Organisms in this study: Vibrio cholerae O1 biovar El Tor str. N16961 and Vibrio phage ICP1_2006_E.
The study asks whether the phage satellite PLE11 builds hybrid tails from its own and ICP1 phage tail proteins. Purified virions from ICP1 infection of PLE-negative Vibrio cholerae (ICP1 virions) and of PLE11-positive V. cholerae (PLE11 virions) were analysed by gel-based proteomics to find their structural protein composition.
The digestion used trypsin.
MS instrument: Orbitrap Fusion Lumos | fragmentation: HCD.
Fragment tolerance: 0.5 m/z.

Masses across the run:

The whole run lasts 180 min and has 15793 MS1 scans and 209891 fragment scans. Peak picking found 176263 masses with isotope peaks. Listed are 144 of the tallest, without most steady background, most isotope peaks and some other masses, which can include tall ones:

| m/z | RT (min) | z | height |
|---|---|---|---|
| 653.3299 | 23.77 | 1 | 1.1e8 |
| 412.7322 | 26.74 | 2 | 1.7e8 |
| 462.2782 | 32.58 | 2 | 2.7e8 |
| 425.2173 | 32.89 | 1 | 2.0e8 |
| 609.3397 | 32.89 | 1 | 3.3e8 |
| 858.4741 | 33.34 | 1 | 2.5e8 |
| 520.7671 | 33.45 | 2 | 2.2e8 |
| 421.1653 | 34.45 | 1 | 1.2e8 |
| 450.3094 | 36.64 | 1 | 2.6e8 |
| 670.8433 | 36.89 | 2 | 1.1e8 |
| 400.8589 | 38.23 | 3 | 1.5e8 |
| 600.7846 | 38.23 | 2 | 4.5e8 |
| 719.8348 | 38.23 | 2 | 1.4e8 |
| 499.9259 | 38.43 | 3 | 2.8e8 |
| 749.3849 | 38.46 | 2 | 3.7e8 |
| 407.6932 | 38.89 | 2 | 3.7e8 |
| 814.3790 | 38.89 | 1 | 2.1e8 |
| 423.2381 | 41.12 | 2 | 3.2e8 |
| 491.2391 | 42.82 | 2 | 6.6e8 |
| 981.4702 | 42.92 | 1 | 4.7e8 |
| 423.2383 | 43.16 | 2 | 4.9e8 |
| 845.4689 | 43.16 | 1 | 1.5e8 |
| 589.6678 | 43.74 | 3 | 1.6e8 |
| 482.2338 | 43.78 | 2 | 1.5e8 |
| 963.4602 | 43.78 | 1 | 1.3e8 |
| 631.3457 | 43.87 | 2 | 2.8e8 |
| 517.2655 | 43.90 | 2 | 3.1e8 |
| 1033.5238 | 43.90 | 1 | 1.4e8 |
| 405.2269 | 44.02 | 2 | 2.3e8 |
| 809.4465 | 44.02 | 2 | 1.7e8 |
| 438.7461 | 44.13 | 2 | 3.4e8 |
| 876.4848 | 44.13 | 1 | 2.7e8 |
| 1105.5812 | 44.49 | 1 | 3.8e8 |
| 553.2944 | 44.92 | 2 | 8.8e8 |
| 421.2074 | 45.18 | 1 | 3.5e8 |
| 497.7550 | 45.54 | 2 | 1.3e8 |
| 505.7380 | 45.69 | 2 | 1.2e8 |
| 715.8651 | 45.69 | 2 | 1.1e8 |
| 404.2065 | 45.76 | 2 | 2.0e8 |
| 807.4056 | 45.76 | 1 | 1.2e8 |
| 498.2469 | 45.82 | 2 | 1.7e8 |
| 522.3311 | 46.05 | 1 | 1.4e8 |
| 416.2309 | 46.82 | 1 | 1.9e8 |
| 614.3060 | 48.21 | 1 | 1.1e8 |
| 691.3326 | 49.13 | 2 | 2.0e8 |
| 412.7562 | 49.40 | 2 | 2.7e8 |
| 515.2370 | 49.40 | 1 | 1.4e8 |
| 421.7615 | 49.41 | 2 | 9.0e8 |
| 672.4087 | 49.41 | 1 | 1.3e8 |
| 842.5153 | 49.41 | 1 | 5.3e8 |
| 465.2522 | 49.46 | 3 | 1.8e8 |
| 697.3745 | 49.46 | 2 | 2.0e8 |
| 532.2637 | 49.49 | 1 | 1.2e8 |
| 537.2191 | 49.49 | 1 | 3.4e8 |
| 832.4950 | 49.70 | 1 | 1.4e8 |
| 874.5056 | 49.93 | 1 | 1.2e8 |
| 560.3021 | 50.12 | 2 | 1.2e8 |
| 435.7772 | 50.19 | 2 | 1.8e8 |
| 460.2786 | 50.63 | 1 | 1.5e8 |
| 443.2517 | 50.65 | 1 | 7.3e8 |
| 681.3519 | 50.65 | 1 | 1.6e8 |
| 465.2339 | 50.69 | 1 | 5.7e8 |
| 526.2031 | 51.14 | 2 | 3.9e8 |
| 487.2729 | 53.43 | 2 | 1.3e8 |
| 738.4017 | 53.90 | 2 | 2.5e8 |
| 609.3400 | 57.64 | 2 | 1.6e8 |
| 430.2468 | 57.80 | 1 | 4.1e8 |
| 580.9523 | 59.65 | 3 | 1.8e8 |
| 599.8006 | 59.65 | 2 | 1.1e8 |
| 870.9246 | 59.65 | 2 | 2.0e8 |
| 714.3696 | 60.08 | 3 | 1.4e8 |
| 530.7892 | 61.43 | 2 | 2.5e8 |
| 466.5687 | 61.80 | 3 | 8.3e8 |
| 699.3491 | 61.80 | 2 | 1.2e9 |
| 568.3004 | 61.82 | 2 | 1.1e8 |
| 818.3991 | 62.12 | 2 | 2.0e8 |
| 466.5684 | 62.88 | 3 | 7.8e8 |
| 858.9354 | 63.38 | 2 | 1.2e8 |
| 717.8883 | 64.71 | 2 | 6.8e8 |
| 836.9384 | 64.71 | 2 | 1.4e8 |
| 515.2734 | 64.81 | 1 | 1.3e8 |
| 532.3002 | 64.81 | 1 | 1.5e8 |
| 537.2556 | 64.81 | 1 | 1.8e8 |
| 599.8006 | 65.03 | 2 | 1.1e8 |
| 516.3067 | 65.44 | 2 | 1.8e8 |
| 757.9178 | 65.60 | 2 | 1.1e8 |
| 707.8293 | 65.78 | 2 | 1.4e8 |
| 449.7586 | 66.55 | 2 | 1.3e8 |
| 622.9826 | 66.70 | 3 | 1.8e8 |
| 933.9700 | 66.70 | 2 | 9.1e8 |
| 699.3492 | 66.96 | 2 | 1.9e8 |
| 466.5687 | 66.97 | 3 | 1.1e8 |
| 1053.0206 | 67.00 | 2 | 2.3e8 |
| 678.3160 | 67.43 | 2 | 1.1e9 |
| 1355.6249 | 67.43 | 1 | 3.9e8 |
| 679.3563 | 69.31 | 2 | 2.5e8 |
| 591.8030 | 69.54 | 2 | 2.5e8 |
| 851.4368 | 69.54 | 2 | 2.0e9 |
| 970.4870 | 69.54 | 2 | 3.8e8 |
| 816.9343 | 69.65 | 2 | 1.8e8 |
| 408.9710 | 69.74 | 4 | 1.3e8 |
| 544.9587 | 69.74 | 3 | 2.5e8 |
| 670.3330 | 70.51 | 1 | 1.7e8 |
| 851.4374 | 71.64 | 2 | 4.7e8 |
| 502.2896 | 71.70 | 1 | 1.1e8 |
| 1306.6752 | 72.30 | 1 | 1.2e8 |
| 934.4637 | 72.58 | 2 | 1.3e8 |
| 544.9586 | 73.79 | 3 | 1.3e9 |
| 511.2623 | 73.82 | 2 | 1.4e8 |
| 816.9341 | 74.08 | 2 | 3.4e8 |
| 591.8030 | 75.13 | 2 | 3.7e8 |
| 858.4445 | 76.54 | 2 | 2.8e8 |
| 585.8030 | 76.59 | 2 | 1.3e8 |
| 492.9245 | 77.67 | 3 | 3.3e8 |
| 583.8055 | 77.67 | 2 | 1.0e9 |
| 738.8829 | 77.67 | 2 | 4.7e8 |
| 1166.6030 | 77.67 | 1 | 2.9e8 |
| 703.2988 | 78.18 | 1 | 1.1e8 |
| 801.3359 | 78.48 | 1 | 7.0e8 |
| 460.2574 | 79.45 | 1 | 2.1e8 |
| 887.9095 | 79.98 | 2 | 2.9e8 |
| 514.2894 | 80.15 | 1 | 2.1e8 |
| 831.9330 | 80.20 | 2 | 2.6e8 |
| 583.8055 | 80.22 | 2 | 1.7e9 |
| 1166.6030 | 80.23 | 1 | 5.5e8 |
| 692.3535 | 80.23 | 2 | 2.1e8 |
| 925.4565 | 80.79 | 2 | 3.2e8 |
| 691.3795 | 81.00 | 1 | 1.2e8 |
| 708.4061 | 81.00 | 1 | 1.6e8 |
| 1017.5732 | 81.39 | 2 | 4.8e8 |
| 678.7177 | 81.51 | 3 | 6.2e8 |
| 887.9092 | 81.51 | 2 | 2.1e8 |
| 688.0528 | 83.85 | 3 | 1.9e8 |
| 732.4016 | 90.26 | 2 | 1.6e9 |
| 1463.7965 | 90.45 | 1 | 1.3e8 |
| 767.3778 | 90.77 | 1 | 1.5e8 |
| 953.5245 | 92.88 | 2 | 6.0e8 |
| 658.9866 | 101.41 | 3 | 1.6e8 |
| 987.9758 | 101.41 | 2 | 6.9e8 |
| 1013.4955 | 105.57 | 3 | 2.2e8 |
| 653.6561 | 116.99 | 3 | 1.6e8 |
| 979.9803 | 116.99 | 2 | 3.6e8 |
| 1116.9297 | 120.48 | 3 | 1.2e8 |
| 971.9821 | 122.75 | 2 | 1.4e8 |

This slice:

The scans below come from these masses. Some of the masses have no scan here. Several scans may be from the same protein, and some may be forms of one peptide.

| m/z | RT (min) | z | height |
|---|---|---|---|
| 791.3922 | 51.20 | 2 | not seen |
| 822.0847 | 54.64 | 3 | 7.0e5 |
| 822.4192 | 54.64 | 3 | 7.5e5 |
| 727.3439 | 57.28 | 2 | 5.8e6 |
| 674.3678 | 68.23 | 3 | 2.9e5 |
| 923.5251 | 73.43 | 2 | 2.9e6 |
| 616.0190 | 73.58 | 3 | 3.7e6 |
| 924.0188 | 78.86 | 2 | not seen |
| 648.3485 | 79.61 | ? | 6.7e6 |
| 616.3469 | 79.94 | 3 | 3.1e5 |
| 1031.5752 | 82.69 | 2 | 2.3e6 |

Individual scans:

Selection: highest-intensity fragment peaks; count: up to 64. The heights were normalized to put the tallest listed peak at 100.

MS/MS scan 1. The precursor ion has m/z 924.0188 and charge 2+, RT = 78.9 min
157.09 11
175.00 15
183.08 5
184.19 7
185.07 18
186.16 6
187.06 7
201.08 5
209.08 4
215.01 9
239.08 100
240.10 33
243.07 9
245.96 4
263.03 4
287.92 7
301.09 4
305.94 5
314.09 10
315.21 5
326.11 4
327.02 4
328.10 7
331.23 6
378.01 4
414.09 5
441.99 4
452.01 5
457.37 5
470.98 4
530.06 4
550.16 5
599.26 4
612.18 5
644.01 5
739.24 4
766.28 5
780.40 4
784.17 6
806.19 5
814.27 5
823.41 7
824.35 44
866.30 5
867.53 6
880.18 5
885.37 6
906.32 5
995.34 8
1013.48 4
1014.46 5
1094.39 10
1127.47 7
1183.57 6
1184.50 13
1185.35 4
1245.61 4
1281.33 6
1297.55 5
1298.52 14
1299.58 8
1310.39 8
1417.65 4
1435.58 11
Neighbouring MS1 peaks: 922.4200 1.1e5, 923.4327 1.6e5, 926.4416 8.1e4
Peptide matches:
- ALEVHNGLQQNILQ[+0.9840]IR | 0.55
- ALEVHNGLQQ[+0.9840]NILQIR | 0.05
- another sequence or form | 0.40
Source protein: Flagellar hook protein FlgE (VC_2197, Q9KQ10, Vibrio cholerae), if the peptide is right
Fragment annotation (top candidate):
157.09	a2 or y1-H2O
175.00	y1
185.07	b2
314.09	b3
530.06	y4
550.16	b5
867.53	y7-H2O
885.37	y7
1013.48	y8
1183.57	y10
1297.55	y11
1417.65	y12-NH3

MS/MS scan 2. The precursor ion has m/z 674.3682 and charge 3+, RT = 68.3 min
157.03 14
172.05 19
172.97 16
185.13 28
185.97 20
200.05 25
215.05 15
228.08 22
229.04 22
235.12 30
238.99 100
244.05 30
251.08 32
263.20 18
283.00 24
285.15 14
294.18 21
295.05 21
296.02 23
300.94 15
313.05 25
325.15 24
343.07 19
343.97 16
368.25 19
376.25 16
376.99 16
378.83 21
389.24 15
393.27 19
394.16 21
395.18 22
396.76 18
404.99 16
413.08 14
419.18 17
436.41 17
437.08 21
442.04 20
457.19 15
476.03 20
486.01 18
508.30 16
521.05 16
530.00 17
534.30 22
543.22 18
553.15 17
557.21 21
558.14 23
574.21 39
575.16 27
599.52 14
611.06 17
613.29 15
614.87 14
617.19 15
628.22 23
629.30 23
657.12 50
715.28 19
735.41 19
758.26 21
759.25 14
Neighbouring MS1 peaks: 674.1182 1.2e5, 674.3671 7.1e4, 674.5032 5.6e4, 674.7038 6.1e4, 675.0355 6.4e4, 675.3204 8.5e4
Peptide matches:
- QAIVYAINNEGIVDKVM[+15.9949]K | 0.90
Source protein: Peptide ABC transporter, periplasmic peptide-binding protein (VC_0171, Q9KVH5, Vibrio cholerae)
Fragment annotation:
172.05	a2
200.05	b2
285.15	a3
294.18	y2
313.05	b3
393.27	y3
394.16	b4-H2O
521.05	y4
557.21	b5-H2O
735.41	y6

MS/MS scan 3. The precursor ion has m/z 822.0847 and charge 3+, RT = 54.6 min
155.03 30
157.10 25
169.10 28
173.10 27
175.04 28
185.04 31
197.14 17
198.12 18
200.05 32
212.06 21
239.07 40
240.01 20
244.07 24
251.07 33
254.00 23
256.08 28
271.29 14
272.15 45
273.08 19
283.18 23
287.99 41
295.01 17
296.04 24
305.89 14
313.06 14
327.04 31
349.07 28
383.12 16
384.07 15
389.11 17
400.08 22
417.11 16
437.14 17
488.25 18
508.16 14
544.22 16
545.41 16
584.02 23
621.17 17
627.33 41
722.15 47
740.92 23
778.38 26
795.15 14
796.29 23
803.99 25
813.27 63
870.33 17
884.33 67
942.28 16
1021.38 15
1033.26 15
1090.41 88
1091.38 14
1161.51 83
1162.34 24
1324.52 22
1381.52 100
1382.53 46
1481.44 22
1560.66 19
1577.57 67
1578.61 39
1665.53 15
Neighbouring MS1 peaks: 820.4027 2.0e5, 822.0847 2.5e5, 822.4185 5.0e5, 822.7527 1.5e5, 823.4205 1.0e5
Peptide matches:
- GAATTAAQQSPVGYAGYNENLKPR | 0.99
Source protein: Peptide ABC transporter, periplasmic peptide-binding protein (VC_0171, Q9KVH5, Vibrio cholerae)
Fragment annotation:
157.10	y1-H2O
175.04	y1
200.05	b3
254.00	y2-H2O
272.15	y2
383.12	y3-NH3
400.08	y3
544.22	b7
627.33	y5
722.15	y20^3+
740.92	y13^2+
870.33	y7 or b10-NH3
1090.41	y9
1091.38	y9 M+1
1161.51	y10
1162.34	y10 M+1
1324.52	y11
1381.52	y12
1382.53	y12 M+1
1560.66	y14-NH3

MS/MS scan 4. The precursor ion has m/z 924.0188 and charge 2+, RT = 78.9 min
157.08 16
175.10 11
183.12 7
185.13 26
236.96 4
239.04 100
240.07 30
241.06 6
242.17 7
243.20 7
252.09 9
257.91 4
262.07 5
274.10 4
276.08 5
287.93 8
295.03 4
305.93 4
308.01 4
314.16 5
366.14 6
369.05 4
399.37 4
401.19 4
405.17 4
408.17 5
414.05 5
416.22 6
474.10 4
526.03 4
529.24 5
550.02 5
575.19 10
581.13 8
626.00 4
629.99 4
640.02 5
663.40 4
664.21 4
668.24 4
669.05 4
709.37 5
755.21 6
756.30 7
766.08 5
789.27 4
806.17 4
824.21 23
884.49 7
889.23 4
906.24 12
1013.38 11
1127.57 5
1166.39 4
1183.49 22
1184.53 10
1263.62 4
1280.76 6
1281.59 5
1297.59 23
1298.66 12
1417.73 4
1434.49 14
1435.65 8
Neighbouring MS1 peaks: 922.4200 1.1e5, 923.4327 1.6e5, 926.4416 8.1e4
Peptide matches:
- ALEVHNGLQ[+0.9840]QNILQIR | 0.90
- ALEVHNGLQQ[+0.9840]NILQIR | 0.05
Source protein: Flagellar hook protein FlgE (VC_2197, Q9KQ10, Vibrio cholerae)
Fragment annotation (top candidate):
157.08	a2
175.10	y1
185.13	b2
287.93	y2
314.16	b3
416.22	y3
529.24	y4
550.02	b5
756.30	y6
884.49	y7
1013.38	y8
1183.49	y10
1184.53	y10 M+1
1297.59	y11
1298.66	y11 M+1
1417.73	y12-NH3
1434.49	y12
1435.65	y12 M+1

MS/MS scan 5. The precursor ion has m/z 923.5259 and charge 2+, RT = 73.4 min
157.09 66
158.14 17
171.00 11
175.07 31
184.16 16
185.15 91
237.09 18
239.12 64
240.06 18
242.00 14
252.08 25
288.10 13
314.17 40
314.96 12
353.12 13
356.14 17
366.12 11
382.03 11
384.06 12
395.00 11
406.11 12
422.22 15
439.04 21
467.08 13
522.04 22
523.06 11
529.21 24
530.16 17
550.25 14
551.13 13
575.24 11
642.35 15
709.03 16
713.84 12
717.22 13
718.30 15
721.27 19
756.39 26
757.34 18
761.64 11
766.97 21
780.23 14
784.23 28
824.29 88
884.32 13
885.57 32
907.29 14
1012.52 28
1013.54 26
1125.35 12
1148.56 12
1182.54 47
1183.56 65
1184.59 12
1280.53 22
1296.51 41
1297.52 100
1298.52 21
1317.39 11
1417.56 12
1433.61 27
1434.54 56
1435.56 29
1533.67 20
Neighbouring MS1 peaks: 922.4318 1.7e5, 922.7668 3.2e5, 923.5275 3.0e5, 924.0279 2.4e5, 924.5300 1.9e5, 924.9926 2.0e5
Against scan 4, this peptide measures about 0.99 Da lighter. The peaks in common include scan 4's b2, b3, b5, y1, y2, y4, y6 and y7.
Peptide matches:
- ALEVHNGLQQNILQIR | 0.99
Source protein: Flagellar hook protein FlgE (VC_2197, Q9KQ10, Vibrio cholerae)
Fragment annotation:
157.09	a2
175.07	y1
185.15	b2
288.10	y2
314.17	b3
395.00	b4-H2O
529.21	y4
550.25	b5
642.35	y5
721.27	b7
756.39	y6
766.97	y13^2+
884.32	y7
1012.52	y8
1125.35	y9
1182.54	y10
1296.51	y11
1433.61	y12

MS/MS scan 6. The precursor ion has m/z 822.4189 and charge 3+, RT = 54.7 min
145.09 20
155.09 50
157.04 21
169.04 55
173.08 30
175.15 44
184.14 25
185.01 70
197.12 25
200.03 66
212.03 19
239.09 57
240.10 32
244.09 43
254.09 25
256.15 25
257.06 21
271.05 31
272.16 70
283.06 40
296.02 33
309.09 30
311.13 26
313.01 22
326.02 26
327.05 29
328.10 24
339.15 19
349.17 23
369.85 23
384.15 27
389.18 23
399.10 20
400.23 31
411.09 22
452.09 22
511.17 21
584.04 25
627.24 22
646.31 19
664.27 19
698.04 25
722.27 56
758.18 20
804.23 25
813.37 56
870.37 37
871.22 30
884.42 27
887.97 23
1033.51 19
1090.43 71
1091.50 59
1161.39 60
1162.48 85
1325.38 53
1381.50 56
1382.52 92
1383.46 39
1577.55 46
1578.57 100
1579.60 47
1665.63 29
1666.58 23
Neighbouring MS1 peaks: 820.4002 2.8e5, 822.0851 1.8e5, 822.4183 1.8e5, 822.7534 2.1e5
Peptide matches:
- GAATTAAQQSPVGYAGYNENLKPR as its M+1 isotope | 0.98
Source protein: Peptide ABC transporter, periplasmic peptide-binding protein (VC_0171, Q9KVH5, Vibrio cholerae)
Fragment annotation:
157.04	y1-H2O
175.15	y1
200.03	b3
254.09	y2-H2O
272.16	y2
283.06	b4-H2O
384.15	b5-H2O
400.23	y3
627.24	y5
722.27	y20^3+
870.37	y7
887.97	y16-H2O^2+
1033.51	y8
1090.43	y9
1091.50	y9 M+1
1161.39	y10
1381.50	y12
1577.55	y14

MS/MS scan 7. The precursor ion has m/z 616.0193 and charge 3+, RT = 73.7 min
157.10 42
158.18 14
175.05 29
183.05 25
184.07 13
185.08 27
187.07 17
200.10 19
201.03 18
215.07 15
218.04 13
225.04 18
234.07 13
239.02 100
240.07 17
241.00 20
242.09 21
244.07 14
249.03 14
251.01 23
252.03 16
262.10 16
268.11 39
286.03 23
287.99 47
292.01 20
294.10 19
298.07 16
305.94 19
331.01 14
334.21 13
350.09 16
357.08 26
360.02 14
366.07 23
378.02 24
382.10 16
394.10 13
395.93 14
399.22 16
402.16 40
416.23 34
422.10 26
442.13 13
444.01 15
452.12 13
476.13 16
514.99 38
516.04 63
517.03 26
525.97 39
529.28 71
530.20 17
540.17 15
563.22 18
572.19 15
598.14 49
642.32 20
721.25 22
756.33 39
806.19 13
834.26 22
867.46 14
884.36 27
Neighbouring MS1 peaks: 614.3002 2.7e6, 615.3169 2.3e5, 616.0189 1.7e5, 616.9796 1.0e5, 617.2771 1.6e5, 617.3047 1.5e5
The same neutral mass as scan 5, at another charge and at about the same time. Recurring here: that scan's b2, b7, y1, y2, y4, y5, y6 and y7.
Peptide matches:
- ALEVHNGLQQNILQIR | 0.99
Source protein: Flagellar hook protein FlgE (VC_2197, Q9KQ10, Vibrio cholerae)
Fragment annotation:
157.10	a2 or y1-H2O
175.05	y1
185.08	b2
286.03	a3
287.99	y2
416.23	y3
529.28	y4
530.20	y4 M+1
563.22	y9^2+
642.32	y5
721.25	b7
756.33	y6
834.26	b8
884.36	y7

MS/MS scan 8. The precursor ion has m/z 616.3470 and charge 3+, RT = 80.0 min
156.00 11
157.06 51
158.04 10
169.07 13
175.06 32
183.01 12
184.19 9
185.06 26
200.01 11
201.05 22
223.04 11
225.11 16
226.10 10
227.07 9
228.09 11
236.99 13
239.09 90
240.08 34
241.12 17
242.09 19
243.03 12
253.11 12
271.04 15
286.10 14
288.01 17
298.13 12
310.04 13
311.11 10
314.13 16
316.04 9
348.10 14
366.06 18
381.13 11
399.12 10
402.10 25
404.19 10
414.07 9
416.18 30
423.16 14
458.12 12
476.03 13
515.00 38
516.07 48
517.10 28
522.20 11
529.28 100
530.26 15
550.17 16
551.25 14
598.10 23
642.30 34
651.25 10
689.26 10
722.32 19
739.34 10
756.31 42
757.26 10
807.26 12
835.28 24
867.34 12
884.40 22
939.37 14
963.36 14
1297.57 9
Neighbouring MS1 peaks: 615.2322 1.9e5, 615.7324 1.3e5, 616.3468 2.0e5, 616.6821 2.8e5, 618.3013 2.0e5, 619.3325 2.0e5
Same neutral mass as scan 4, in a different charge state. A modification may sit on another residue here, which would move the fragments between the two sites. The peaks in common include scan 4's b5, y1, y2, y3, y4, y6, y7 and y11.
Peptide matches:
- ALEVHN[+0.9840]GLQQNILQIR | 0.90
Source protein: Flagellar hook protein FlgE (VC_2197, Q9KQ10, Vibrio cholerae)
Fragment annotation:
157.06	a2
175.06	y1
185.06	b2
271.04	y2-NH3
286.10	a3
288.01	y2
314.13	b3
399.12	y3-NH3
416.18	y3
522.20	a5
529.28	y4
530.26	y4 M+1
550.17	b5
642.30	y5
722.32	b7
739.34	y6-NH3
756.31	y6
757.26	y6 M+1
835.28	b8
884.40	y7
963.36	b9
1297.57	y11

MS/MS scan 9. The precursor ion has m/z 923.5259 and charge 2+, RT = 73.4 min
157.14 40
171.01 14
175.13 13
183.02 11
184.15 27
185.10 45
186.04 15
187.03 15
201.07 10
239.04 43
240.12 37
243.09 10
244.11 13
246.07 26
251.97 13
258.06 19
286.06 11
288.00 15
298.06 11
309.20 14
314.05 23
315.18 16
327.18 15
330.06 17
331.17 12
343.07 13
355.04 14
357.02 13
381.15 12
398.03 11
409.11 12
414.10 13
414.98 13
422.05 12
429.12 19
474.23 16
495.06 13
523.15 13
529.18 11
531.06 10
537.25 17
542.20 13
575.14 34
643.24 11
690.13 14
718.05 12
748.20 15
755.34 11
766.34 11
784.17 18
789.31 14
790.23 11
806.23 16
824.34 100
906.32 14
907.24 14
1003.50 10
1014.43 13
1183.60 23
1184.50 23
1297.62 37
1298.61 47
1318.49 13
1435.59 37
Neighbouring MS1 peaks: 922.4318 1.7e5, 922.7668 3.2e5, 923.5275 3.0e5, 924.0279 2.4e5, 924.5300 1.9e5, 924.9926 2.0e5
The same precursor as scan 5 and at about the same time. The peaks in common include that scan's b2, b3, y1, y2 and y4.
Peptide matches:
- ALEVHNGLQQNILQIR | 0.90
Source protein: Flagellar hook protein FlgE (VC_2197, Q9KQ10, Vibrio cholerae)
Fragment annotation:
157.14	a2
175.13	y1
185.10	b2
286.06	a3
288.00	y2
314.05	b3
529.18	y4

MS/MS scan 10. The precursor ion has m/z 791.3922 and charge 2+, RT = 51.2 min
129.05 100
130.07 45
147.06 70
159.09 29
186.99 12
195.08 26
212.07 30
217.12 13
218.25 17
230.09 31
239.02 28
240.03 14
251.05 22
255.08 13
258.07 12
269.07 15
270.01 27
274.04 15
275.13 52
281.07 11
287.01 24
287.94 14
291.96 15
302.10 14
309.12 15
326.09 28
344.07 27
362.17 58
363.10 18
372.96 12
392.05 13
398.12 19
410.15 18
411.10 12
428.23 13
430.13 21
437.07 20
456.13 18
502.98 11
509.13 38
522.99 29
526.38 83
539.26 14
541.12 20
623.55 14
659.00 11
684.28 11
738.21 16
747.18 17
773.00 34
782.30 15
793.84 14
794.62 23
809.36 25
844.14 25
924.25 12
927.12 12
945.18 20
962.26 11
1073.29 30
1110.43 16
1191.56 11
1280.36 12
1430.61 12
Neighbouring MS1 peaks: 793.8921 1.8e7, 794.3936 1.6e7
Peptide matches:
- KGGTQWDATQFSGAK | 0.99
Source protein: Flagellar hook protein FlgE (VC_2197, Q9KQ10, Vibrio cholerae)
Fragment annotation:
129.05	y1-H2O
147.06	y1
159.09	Imm-W
218.25	y2
258.07	y3-NH3
275.13	y3
326.09	b4-H2O
344.07	b4
362.17	y4
363.10	y4 M+1
509.13	y5
738.21	y7
773.00	b7
782.30	precursor-H2O^2+
809.36	y8
844.14	b8
924.25	y9
945.18	b9
1073.29	b10
1110.43	y10

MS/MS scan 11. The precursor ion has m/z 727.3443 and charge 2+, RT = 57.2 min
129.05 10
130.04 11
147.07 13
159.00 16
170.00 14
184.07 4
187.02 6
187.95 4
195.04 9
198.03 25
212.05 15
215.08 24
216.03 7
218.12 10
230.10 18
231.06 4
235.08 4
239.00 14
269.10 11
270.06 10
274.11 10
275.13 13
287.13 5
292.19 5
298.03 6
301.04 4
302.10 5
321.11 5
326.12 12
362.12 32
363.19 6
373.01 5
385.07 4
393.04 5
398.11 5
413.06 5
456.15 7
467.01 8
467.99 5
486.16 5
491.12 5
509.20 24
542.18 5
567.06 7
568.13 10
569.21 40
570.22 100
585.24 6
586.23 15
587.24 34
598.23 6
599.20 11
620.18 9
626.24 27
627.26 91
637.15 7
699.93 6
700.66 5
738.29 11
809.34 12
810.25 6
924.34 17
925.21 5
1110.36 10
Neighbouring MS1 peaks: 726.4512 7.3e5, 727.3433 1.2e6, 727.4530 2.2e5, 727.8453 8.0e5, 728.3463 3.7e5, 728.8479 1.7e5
Compared with scan 10, the neutral mass is about 128.10 Da lighter. The peaks in common include scan 10's y2, y3, y4, y5, y7, y8, y9 and y10. Shifted by that mass: that scan's b4 to 216.03 (b3 here).
Peptide matches:
- GGTQWDATQFSGAK | 0.99
Source protein: Flagellar hook protein FlgE (VC_2197, Q9KQ10, Vibrio cholerae)
Fragment annotation:
129.05	y1-H2O
130.04	y1-NH3
147.07	y1
159.00	Imm-W
198.03	b3-H2O
216.03	b3
218.12	y2
275.13	y3
326.12	b4-H2O
362.12	y4
363.19	y4 M+1
491.12	y5-H2O
509.20	y5
620.18	y6-NH3 or y11^2+
627.26	b6-H2O
637.15	y6
738.29	y7
809.34	y8
810.25	y8 M+1
924.34	y9
925.21	y9 M+1
1110.36	y10

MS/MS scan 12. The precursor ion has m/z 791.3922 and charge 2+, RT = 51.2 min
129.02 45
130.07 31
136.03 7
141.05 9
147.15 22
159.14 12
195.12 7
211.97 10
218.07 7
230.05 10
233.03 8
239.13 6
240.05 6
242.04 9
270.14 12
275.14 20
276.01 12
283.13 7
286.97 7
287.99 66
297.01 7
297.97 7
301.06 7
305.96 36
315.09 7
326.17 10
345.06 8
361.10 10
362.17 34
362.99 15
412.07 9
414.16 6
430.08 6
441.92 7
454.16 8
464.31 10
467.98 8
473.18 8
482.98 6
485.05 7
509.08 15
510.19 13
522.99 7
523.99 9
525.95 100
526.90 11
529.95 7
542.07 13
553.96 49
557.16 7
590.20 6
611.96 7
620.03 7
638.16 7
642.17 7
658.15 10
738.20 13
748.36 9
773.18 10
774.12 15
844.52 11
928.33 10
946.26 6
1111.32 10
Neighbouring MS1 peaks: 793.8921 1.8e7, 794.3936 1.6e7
Same precursor as scan 10 and at about the same time. Recurring here: scan 10's b7, b8, y1, y2, y3, y4, y5 and y7.
Peptide matches:
- KGGTQWDATQFSGAK | 0.99
Source protein: Flagellar hook protein FlgE (VC_2197, Q9KQ10, Vibrio cholerae)
Fragment annotation:
129.02	y1-H2O
147.15	y1
159.14	Imm-W
218.07	y2
275.14	y3
326.17	b4-H2O
345.06	y4-NH3
362.17	y4
454.16	b5-H2O
509.08	y5
658.15	b6
738.20	y7
773.18	b7
844.52	b8
928.33	b9-NH3

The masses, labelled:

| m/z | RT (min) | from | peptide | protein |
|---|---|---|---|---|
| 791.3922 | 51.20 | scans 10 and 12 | KGGTQWDATQFSGAK | Flagellar hook protein FlgE (Q9KQ10) |
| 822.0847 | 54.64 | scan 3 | GAATTAAQQSPVGYAGYNENLKPR | Peptide ABC transporter, periplasmic peptide-binding protein (Q9KVH5) |
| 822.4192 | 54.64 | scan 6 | GAATTAAQQSPVGYAGYNENLKPR as its M+1 isotope | Peptide ABC transporter, periplasmic peptide-binding protein (Q9KVH5) |
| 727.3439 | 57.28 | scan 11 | GGTQWDATQFSGAK | Flagellar hook protein FlgE (Q9KQ10) |
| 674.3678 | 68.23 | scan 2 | QAIVYAINNEGIVDKVM[+15.9949]K | Peptide ABC transporter, periplasmic peptide-binding protein (Q9KVH5) |
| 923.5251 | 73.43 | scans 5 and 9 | ALEVHNGLQQNILQIR | Flagellar hook protein FlgE (Q9KQ10) |
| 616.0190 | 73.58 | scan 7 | ALEVHNGLQQNILQIR | Flagellar hook protein FlgE (Q9KQ10) |
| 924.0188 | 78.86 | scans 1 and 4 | ALEVHNGLQ[+0.9840]QNILQIR (site uncertain) | Flagellar hook protein FlgE (Q9KQ10) |
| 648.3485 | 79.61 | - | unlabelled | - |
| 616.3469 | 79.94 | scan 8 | ALEVHN[+0.9840]GLQQNILQIR | Flagellar hook protein FlgE (Q9KQ10) |
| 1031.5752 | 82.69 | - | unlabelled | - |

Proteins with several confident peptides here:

- Scans 2, 3 and 6: 2 peptides of Peptide ABC transporter, periplasmic peptide-binding protein (VC_0171, Q9KVH5, Vibrio cholerae). These scans cover residues 317-358 of its 542 residues.
- Scans 4, 5, 7, 8, 9, 10, 11 and 12: 3 peptides of Flagellar hook protein FlgE (VC_2197, Q9KQ10, Vibrio cholerae). These scans cover residues 360-374 and 419-434 of its 434 residues. Scan 1 may belong here too.